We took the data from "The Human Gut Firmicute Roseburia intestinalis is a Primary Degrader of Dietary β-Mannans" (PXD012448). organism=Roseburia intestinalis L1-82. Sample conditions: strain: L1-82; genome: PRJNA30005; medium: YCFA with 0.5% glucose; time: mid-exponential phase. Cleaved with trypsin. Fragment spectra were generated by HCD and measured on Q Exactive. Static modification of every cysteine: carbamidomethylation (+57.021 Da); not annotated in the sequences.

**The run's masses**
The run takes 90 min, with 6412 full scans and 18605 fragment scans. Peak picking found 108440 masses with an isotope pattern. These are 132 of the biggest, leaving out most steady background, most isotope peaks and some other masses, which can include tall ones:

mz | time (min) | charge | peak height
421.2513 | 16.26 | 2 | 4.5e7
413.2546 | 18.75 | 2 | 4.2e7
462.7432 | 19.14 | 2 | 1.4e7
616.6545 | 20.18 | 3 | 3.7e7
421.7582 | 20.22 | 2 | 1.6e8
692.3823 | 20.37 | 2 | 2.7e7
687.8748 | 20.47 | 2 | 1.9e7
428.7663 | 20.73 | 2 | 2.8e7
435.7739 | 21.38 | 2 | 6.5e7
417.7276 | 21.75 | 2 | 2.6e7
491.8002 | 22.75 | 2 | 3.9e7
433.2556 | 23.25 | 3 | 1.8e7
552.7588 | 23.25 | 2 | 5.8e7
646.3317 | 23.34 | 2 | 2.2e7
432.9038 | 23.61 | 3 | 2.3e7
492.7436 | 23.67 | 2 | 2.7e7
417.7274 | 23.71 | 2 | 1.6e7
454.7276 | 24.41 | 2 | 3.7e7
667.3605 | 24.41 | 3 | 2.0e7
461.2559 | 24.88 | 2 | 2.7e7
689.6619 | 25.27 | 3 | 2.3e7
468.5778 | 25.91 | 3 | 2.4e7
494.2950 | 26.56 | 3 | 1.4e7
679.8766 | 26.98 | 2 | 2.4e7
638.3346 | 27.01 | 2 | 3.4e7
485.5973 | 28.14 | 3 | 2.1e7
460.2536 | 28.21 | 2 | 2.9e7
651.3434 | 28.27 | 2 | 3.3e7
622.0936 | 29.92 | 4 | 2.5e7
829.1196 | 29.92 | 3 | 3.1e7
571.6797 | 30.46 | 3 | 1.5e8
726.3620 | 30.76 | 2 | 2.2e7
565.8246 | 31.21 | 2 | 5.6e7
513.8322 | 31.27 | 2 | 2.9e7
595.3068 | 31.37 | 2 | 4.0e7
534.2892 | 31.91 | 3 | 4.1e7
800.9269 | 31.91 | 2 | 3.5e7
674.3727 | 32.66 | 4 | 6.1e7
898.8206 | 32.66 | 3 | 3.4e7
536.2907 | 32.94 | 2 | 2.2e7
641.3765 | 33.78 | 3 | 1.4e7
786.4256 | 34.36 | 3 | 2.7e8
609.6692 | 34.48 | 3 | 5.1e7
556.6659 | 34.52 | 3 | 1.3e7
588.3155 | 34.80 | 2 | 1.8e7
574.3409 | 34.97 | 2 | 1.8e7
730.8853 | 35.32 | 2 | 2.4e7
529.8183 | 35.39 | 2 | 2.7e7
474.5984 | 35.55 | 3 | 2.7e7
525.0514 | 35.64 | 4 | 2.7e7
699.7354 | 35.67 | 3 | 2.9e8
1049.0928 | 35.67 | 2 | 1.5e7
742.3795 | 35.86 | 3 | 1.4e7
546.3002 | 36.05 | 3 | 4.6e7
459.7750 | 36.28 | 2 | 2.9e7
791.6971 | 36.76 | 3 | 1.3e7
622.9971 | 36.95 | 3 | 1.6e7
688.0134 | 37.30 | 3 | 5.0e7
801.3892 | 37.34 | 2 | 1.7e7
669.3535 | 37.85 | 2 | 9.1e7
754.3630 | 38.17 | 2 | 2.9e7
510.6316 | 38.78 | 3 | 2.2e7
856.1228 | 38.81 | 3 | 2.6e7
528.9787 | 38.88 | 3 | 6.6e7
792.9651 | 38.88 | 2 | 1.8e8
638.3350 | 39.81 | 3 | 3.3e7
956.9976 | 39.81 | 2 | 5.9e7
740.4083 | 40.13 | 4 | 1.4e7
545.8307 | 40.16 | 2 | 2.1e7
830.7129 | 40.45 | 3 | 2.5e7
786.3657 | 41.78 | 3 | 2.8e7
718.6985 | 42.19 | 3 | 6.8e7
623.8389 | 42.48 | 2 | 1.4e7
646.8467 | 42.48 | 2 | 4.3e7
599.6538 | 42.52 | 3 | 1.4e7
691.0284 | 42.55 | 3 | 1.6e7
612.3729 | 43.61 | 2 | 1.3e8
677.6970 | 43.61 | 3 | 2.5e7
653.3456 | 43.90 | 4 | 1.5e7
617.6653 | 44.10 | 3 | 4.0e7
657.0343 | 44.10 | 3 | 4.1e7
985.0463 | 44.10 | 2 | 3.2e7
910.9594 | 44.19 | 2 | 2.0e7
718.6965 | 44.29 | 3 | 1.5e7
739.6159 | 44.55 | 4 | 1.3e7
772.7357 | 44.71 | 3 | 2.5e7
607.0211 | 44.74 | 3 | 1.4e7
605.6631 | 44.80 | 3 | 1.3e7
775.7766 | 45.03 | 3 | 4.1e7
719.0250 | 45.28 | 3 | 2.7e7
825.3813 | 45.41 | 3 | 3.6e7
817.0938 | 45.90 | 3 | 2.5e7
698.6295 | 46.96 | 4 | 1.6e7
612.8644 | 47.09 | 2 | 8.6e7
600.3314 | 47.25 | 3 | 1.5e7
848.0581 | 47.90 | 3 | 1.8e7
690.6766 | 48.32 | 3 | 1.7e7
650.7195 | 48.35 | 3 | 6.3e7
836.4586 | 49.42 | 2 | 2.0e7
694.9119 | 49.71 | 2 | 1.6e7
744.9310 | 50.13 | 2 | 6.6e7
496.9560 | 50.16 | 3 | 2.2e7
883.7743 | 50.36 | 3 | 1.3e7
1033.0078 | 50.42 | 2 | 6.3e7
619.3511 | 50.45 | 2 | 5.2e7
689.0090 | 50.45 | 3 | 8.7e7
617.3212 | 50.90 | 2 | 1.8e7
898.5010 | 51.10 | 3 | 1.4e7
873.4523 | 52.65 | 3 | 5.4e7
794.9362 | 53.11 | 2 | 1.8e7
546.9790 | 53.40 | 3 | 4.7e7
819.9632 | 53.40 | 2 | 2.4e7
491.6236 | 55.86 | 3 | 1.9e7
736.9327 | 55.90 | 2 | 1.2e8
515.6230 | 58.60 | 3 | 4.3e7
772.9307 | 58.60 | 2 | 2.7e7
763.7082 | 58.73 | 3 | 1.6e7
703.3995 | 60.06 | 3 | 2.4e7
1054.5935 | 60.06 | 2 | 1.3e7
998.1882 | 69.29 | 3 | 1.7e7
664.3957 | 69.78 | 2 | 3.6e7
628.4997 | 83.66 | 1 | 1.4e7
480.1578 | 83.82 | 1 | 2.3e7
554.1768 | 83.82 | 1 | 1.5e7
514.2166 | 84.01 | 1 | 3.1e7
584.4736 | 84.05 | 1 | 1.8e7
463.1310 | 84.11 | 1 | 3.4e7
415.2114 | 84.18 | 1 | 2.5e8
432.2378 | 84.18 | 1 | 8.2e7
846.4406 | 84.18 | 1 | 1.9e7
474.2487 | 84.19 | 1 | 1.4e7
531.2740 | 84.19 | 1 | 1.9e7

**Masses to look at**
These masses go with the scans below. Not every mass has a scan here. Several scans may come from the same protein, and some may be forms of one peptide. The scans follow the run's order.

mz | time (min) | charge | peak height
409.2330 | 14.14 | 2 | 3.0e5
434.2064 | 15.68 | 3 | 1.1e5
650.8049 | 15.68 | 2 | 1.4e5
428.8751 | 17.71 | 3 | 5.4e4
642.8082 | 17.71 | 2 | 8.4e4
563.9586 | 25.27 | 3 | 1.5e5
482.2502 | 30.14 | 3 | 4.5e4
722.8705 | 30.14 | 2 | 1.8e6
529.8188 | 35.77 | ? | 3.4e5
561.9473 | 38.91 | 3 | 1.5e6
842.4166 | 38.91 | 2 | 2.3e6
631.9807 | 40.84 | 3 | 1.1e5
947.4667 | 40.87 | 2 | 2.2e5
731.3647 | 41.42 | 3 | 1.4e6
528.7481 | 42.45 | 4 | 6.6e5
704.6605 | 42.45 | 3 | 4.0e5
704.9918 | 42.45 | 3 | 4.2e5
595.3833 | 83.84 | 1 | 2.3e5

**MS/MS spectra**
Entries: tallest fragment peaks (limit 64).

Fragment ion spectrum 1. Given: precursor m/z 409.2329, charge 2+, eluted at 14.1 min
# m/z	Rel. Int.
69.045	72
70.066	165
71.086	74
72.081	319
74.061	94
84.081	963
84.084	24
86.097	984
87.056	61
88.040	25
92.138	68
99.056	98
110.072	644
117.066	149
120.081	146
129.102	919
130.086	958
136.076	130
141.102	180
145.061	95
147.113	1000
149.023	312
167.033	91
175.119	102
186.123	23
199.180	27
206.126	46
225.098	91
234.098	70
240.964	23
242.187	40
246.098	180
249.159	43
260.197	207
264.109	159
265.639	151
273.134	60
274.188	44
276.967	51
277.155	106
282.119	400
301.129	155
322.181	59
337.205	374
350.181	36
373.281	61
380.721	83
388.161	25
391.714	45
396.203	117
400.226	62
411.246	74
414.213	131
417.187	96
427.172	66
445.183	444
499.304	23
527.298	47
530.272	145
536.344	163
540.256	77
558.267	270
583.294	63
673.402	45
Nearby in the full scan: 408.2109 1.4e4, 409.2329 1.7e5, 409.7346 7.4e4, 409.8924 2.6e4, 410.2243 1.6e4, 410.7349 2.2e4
Sequence: GSHYLIK (confidence 99%)
Marked peaks: 147.113 [y1]; 260.197 [y2]; 373.281 [y3]; 536.344 [y4]; 673.402 [y5]; 337.205 [y5²⁺]; 380.721 [y6²⁺]; 145.061 [b2]; 282.119 [b3]; 445.183 [b4]; 558.267 [b5]; 129.102 [y1-H2O]; 130.086 [y1-NH3]; 242.187 [y2-H2O]; 264.109 [b3-H2O]; 427.172 [b4-H2O]; 540.256 [b5-H2O]; 117.066 [a2]; 417.187 [a4]; 530.272 [a5]; 400.226 [p-H2O²⁺]; 225.098 [int SH]; 249.159 [int YL-CO]; 273.134 [int HY-CO]; 277.155 [int YL]; 301.129 [int HY]; 388.161 [int SHY]; 414.213 [int HYL]; 527.298 [int HYLI]; 84.081 [K-NH3 immonium]; 86.097 [L/I immonium]; 110.072 [H immonium]; 136.076 [Y immonium]

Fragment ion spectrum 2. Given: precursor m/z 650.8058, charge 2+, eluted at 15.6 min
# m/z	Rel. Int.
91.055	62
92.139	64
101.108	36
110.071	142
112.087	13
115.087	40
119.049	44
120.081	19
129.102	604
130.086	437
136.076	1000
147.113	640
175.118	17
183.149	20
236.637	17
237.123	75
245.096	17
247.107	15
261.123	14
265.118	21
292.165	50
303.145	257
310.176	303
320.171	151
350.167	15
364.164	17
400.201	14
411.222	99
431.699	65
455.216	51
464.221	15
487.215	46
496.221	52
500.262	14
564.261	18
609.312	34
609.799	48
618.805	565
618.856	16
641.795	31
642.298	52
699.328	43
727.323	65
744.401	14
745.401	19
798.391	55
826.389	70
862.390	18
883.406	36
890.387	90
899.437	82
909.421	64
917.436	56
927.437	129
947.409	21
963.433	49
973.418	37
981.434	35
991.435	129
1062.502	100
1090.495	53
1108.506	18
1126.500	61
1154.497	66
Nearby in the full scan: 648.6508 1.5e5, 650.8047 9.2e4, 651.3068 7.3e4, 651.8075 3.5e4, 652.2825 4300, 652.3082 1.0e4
Sequence: YRPM(ox)YYTYK (confidence 99%)
Marked peaks: 147.113 [y1]; 310.176 [y2]; 411.222 [y3]; 981.434 [y7]; 320.171 [b2]; 564.261 [b4]; 727.323 [b5]; 364.164 [b5²⁺]; 890.387 [b6]; 991.435 [b7]; 496.221 [b7²⁺]; 1154.497 [b8]; 129.102 [y1-H2O]; 130.086 [y1-NH3]; 292.165 [y2-H2O]; 917.436 [y7-CH4SO]; 963.433 [y7-H2O]; 303.145 [b2-NH3]; 400.201 [b3-NH3]; 500.262 [b4-CH4SO]; 826.389 [b6-CH4SO]; 927.437 [b7-CH4SO]; 973.418 [b7-H2O]; 487.215 [b7-H2O²⁺]; 1090.495 [b8-CH4SO]; 699.328 [a5]; 862.390 [a6]; 1126.500 [a8]; 618.805 [p-CH4SO²⁺]; 641.795 [p-H2O²⁺]; 642.298 [p-NH3²⁺]; 237.123 [int YT-CO]; 245.096 [int PM(ox)]; 247.107 [int YT-H2O]; 265.118 [int YT]; 101.108 [K immonium]; 112.087 [R-NH3 immonium]; 136.076 [Y immonium]

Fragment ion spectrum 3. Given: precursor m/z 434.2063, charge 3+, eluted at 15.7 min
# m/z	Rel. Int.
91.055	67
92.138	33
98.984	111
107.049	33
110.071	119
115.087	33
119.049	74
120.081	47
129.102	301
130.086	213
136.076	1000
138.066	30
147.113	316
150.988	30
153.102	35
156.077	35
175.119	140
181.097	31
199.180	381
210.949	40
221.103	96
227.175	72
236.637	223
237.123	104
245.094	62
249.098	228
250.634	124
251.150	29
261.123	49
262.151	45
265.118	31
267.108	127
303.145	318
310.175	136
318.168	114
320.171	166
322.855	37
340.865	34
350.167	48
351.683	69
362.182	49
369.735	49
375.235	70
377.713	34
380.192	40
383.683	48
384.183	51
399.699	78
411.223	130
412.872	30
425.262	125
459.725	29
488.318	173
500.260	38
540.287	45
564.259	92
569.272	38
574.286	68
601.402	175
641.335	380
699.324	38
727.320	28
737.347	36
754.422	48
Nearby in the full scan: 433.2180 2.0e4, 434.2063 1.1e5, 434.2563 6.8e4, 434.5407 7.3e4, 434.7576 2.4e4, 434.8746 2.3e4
Same neutral mass as scan 2, at another charge and at about the same time. Recurring here: that scan's b2, b4, b5, y1, y2 and y3.
Sequence: YRPM(ox)YYTYK (confidence 99%)
Marked peaks: 147.113 [y1]; 310.175 [y2]; 411.223 [y3]; 574.286 [y4]; 737.347 [y5]; 569.272 [y8²⁺]; 320.171 [b2]; 564.259 [b4]; 727.320 [b5]; 129.102 [y1-H2O]; 130.086 [y1-NH3]; 303.145 [b2-NH3]; 500.260 [b4-CH4SO]; 699.324 [a5]; 412.872 [p-CH4SO³⁺]; 136.076 [Y immonium]
Probable co-eluting peptide: EHILLSR, 2+, precursor 434.26. Ions: 175.119 [y1]; 262.151 [y2]; 267.108 [b2]; 375.235 [y3]; 380.192 [b3]; 488.318 [y4]; 601.402 [y5]

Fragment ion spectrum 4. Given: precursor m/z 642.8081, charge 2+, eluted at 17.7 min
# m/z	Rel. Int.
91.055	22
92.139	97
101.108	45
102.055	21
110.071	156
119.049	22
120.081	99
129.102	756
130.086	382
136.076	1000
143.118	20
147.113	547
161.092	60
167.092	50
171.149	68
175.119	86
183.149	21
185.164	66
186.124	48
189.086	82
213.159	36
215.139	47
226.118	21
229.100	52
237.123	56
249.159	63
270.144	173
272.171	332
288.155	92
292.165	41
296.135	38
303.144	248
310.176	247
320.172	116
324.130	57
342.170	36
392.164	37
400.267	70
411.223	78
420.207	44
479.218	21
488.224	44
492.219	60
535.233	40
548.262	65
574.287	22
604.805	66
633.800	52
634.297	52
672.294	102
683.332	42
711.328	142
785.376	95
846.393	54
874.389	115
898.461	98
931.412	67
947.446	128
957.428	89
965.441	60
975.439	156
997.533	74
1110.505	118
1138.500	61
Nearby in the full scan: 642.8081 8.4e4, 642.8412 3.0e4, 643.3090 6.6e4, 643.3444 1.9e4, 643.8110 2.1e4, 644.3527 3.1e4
Against scan 2, this peptide measures about 16.00 Da lighter. Recurring here: scan 2's b2, y1, y2 and y3. Moved by the same mass, divided by the ion's charge: scan 2's b4 to 548.262, b5 to 711.328, b6 to 874.389, b7 to 975.439, b7²⁺ to 488.224.
Sequence: YRPMYYTYK (confidence 99%)
Marked peaks: 147.113 [y1]; 310.176 [y2]; 411.223 [y3]; 574.287 [y4]; 965.441 [y7]; 320.172 [b2]; 548.262 [b4]; 711.328 [b5]; 874.389 [b6]; 975.439 [b7]; 488.224 [b7²⁺]; 1138.500 [b8]; 129.102 [y1-H2O]; 130.086 [y1-NH3]; 292.165 [y2-H2O]; 303.144 [b2-NH3]; 957.428 [b7-H2O]; 479.218 [b7-H2O²⁺]; 683.332 [a5]; 846.393 [a6]; 947.446 [a7]; 1110.505 [a8]; 633.800 [p-H2O²⁺]; 634.297 [p-NH3²⁺]; 229.100 [int PM]; 392.164 [int PMY]; 101.108 [K immonium]; 136.076 [Y immonium]

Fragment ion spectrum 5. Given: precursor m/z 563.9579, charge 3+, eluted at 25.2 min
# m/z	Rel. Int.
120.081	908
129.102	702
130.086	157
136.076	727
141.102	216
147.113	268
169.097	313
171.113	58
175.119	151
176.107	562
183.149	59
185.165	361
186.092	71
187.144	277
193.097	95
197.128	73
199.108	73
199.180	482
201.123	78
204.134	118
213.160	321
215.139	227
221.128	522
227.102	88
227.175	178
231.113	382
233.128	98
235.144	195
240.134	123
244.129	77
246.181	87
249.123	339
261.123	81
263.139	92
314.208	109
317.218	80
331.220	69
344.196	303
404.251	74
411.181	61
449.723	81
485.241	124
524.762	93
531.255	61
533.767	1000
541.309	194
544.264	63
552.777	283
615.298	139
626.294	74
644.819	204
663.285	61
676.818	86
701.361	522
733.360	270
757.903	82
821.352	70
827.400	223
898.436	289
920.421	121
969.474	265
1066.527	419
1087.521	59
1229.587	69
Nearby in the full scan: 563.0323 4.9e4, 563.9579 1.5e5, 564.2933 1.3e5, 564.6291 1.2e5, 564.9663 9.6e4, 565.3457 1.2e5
Sequence: FTIVYPAAGNDHSAVK (confidence 99%)
Marked peaks: 147.113 [y1]; 246.181 [y2]; 317.218 [y3]; 404.251 [y4]; 541.309 [y5]; 827.400 [y8]; 898.436 [y9]; 449.723 [y9²⁺]; 969.474 [y10]; 485.241 [y10²⁺]; 1066.527 [y11]; 533.767 [y11²⁺]; 1229.587 [y12]; 615.298 [y12²⁺]; 249.123 [b2]; 129.102 [y1-H2O]; 130.086 [y1-NH3]; 524.762 [y11-H2O²⁺]; 231.113 [b2-H2O]; 344.196 [b3-H2O]; 221.128 [a2]; 141.102 [int PA-CO]; 169.097 [int PA]; 171.113 [int AV]; 185.165 [int IV-CO]; 187.144 [int TI-CO]; 197.128 [int TI-H2O]; 213.160 [int IV]; 215.139 [int TI]; 233.128 [int YP-CO]; 235.144 [int VY-CO]; 240.134 [int PAA]; 261.123 [int YP]; 263.139 [int VY]; 314.208 [int TIV]; 120.081 [F immonium]; 136.076 [Y immonium]

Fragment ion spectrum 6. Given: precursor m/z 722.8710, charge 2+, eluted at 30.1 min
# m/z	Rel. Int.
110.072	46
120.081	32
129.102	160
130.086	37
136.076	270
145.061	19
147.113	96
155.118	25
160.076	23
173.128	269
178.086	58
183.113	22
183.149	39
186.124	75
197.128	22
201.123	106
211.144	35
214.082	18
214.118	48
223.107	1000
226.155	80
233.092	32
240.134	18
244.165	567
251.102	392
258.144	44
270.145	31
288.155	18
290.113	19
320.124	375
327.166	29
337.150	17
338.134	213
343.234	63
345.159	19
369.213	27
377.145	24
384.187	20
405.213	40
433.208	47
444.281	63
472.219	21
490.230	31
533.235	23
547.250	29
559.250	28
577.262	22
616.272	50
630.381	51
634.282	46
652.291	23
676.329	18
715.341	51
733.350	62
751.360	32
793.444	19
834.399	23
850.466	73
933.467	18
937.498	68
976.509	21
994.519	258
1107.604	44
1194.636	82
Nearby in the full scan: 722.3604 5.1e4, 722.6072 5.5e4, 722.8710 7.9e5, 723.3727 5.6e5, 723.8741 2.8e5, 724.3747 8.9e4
Sequence: SYSLGSGYSVTVPK (confidence 99%)
Marked peaks: 147.113 [y1]; 244.165 [y2]; 343.234 [y3]; 444.281 [y4]; 630.381 [y6]; 793.444 [y7]; 850.466 [y8]; 937.498 [y9]; 994.519 [y10]; 1107.604 [y11]; 1194.636 [y12]; 251.102 [b2]; 338.134 [b3]; 652.291 [b7]; 129.102 [y1-H2O]; 130.086 [y1-NH3]; 226.155 [y2-H2O]; 976.509 [y10-H2O]; 233.092 [b2-H2O]; 320.124 [b3-H2O]; 433.208 [b4-H2O]; 490.230 [b5-H2O]; 577.262 [b6-H2O]; 634.282 [b7-H2O]; 223.107 [a2]; 145.061 [int GS]; 173.128 [int SL-CO]; 183.113 [int SL-H2O]; 197.128 [int VP]; 201.123 [int SL]; 240.134 [int SLG-H2O]; 258.144 [int SLG]; 270.145 [int SVT-H2O]; 288.155 [int SVT]; 136.076 [Y immonium]

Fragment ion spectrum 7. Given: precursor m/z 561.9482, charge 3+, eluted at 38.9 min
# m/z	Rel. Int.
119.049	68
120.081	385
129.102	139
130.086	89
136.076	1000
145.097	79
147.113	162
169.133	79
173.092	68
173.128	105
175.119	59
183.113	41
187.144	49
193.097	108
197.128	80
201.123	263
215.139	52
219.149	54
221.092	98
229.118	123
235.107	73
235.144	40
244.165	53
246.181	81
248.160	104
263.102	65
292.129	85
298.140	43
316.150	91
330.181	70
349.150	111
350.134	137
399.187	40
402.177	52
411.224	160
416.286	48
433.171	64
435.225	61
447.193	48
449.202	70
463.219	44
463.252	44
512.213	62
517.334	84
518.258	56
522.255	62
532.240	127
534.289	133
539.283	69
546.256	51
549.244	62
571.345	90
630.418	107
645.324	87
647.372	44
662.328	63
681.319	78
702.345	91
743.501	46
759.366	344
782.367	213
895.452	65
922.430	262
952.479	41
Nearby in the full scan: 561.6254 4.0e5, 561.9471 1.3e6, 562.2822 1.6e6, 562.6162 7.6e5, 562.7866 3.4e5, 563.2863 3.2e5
Sequence: ISDFVTVYGYQYTK (confidence 99%)
Marked peaks: 147.113 [y1]; 248.160 [y2]; 411.224 [y3]; 539.283 [y4]; 702.345 [y5]; 759.366 [y6]; 922.430 [y7]; 201.123 [b2]; 316.150 [b3]; 463.219 [b4]; 129.102 [y1-H2O]; 130.086 [y1-NH3]; 522.255 [y4-NH3]; 183.113 [b2-H2O]; 298.140 [b3-H2O]; 645.324 [b6-H2O]; 173.128 [a2]; 435.225 [a4]; 193.097 [int YG-CO]; 221.092 [int YG]; 235.107 [int DF-CO]; 263.102 [int DF]; 292.129 [int YQ]; 349.150 [int GYQ]; 350.134 [int SDF]; 449.202 [int SDFV]; 463.252 [int VTVY]; 512.213 [int YGYQ]; 120.081 [F immonium]; 136.076 [Y immonium]

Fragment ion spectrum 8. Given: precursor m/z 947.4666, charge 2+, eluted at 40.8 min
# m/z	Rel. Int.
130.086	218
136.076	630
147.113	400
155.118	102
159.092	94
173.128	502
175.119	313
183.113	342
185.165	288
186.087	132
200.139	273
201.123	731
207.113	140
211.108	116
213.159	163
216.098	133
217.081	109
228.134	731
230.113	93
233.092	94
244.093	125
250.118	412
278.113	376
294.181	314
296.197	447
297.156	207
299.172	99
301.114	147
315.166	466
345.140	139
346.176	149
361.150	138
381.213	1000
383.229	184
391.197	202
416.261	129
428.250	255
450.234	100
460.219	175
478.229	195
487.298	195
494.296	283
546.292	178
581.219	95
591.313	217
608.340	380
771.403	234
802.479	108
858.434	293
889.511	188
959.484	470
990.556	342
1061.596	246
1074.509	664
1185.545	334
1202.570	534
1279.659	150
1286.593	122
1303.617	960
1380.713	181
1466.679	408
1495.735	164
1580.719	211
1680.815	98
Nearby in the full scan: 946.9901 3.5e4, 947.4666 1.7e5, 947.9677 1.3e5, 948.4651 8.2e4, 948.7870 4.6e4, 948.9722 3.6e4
Sequence: LSLNYTQDTSYNISFK (confidence 99%)
Marked peaks: 147.113 [y1]; 294.181 [y2]; 381.213 [y3]; 494.296 [y4]; 608.340 [y5]; 771.403 [y6]; 858.434 [y7]; 959.484 [y8]; 1074.509 [y9]; 1202.570 [y10]; 1303.617 [y11]; 1466.679 [y12]; 1580.719 [y13]; 201.123 [b2]; 428.250 [b4]; 591.313 [b5]; 1286.593 [b11]; 130.086 [y1-NH3]; 1185.545 [y10-NH3]; 183.113 [b2-H2O]; 296.197 [b3-H2O]; 173.128 [a2]; 200.139 [int LN-CO]; 216.098 [int QD-CO]; 217.081 [int DT]; 228.134 [int LN]; 230.113 [int TQ]; 244.093 [int QD]; 250.118 [int NY-CO]; 278.113 [int NY]; 297.156 [int SLN-H2O]; 315.166 [int SLN]; 345.140 [int TQD]; 391.197 [int LNY]; 478.229 [int SLNY]; 136.076 [Y immonium]

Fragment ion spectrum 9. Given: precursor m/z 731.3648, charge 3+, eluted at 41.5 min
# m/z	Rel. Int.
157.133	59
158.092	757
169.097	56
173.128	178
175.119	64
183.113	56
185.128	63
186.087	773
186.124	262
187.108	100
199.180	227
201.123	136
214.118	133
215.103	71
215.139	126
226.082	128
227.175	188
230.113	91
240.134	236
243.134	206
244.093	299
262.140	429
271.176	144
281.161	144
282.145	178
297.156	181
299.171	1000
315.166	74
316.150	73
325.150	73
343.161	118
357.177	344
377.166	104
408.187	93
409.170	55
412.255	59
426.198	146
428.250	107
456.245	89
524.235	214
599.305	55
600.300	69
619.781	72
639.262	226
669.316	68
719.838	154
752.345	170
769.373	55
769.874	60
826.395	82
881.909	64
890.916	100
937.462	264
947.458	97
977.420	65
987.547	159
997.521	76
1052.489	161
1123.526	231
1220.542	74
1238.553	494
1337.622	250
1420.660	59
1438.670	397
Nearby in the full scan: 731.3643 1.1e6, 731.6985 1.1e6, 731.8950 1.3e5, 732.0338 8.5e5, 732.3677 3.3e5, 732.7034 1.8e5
Sequence: no confident match

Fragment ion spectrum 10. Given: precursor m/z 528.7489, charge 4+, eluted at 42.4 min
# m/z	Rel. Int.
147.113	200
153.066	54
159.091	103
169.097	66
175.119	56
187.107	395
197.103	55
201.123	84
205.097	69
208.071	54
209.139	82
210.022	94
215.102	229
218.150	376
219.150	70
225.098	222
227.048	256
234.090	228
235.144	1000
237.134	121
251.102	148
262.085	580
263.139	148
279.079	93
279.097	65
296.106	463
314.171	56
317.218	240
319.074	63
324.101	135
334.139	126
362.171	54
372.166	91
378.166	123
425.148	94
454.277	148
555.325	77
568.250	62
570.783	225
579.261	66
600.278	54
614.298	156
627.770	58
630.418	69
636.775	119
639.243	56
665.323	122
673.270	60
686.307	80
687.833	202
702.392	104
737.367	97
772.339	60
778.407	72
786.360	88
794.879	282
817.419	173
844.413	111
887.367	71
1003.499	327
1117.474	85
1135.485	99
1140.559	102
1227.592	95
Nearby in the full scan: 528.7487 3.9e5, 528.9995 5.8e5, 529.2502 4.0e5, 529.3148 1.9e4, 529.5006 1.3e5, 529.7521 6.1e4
Sequence: TCYVDVFSHWDFTHVAK (confidence 99%)
Marked peaks: 147.113 [y1]; 218.150 [y2]; 317.218 [y3]; 454.277 [y4]; 555.325 [y5]; 702.392 [y6]; 817.419 [y7]; 1003.499 [y8]; 1140.559 [y9]; 570.783 [y9²⁺]; 1227.592 [y10]; 614.298 [y10²⁺]; 687.833 [y11²⁺]; 737.367 [y12²⁺]; 794.879 [y13²⁺]; 844.413 [y14²⁺]; 262.085 [b2]; 425.148 [b3]; 639.243 [b5]; 201.123 [y2-NH3]; 786.360 [y13-NH3²⁺]; 234.090 [a2]; 187.107 [int VD-CO]; 197.103 [int SH-CO]; 209.139 [int HV-CO]; 215.102 [int VD]; 225.098 [int SH]; 235.144 [int YV-CO]; 237.134 [int HV]; 263.139 [int YV]; 296.106 [int CY-CO]; 314.171 [int VDV]; 324.101 [int CY]; 362.171 [int DVF]; 372.166 [int FSH]; 378.166 [int YVD]; 159.091 [W immonium]

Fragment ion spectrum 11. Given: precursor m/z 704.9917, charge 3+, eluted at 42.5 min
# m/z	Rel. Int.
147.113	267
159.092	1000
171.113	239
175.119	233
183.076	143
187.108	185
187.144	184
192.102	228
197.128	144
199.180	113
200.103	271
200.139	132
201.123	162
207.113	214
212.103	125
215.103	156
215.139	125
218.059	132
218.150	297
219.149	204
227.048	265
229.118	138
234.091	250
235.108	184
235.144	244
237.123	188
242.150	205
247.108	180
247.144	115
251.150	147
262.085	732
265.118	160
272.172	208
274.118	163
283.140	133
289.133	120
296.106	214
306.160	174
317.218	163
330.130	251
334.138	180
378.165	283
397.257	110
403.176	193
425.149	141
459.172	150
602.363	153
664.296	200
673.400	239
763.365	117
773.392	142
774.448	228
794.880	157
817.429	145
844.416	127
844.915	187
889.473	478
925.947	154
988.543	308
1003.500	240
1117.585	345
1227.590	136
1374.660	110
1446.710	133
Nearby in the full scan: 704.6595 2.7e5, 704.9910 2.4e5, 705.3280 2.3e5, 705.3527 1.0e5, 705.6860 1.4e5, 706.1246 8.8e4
Sequence: TCYVDVFSHWDFTHVAK picked at isotope +1 (confidence 99%)
Marked peaks: 147.113 [y1]; 218.150 [y2]; 317.218 [y3]; 1003.500 [y8]; 1227.590 [y10]; 1374.660 [y11]; 794.880 [y13²⁺]; 844.416 [y14²⁺]; 925.947 [y15²⁺]; 262.085 [b2]; 425.149 [b3]; 200.139 [y2-H2O]; 201.123 [y2-NH3]; 234.091 [a2]; 378.165 [int YVD]; 159.092 [W immonium]; 844.915 [y14²⁺ M+1]

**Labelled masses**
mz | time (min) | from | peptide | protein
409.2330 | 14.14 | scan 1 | GSHYLIK | Uncharacterized protein (C7GH51)
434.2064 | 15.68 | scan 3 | YRPM(ox)YYTYK | Uncharacterized protein (C7GH51)
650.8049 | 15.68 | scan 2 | YRPM(ox)YYTYK | Uncharacterized protein (C7GH51)
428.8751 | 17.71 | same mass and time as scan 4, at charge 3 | YRPMYYTYK | Uncharacterized protein (C7GH51)
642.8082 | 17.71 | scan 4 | YRPMYYTYK | Uncharacterized protein (C7GH51)
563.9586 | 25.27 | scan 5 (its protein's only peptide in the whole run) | FTIVYPAAGNDHSAVK | YbaK/proline--tRNA ligase associated domain protein (C7GFN5) (rests on one peptide)
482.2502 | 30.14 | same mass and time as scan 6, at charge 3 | SYSLGSGYSVTVPK | Uncharacterized protein (C7GH51)
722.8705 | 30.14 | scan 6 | SYSLGSGYSVTVPK | Uncharacterized protein (C7GH51)
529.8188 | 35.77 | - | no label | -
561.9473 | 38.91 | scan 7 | ISDFVTVYGYQYTK | Uncharacterized protein (C7GH51)
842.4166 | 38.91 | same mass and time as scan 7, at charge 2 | ISDFVTVYGYQYTK | Uncharacterized protein (C7GH51)
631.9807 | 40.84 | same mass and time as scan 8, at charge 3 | LSLNYTQDTSYNISFK | Uncharacterized protein (C7GH51)
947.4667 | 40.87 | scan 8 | LSLNYTQDTSYNISFK | Uncharacterized protein (C7GH51)
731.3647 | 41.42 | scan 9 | no label | -
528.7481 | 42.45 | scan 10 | TCYVDVFSHWDFTHVAK | Uncharacterized protein (C7GH51)
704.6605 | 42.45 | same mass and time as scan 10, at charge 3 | TCYVDVFSHWDFTHVAK | Uncharacterized protein (C7GH51)
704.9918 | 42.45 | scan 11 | TCYVDVFSHWDFTHVAK picked at isotope +1 | Uncharacterized protein (C7GH51)
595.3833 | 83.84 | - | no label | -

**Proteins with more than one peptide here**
- Scans 1, 2, 3, 4, 6, 7, 8, 10 and 11: 6 peptides of Uncharacterized protein (RIL182_02464, C7GH51). These scans cover residues 56-69, 92-107, 133-162 and 188-204 of its 204 residues.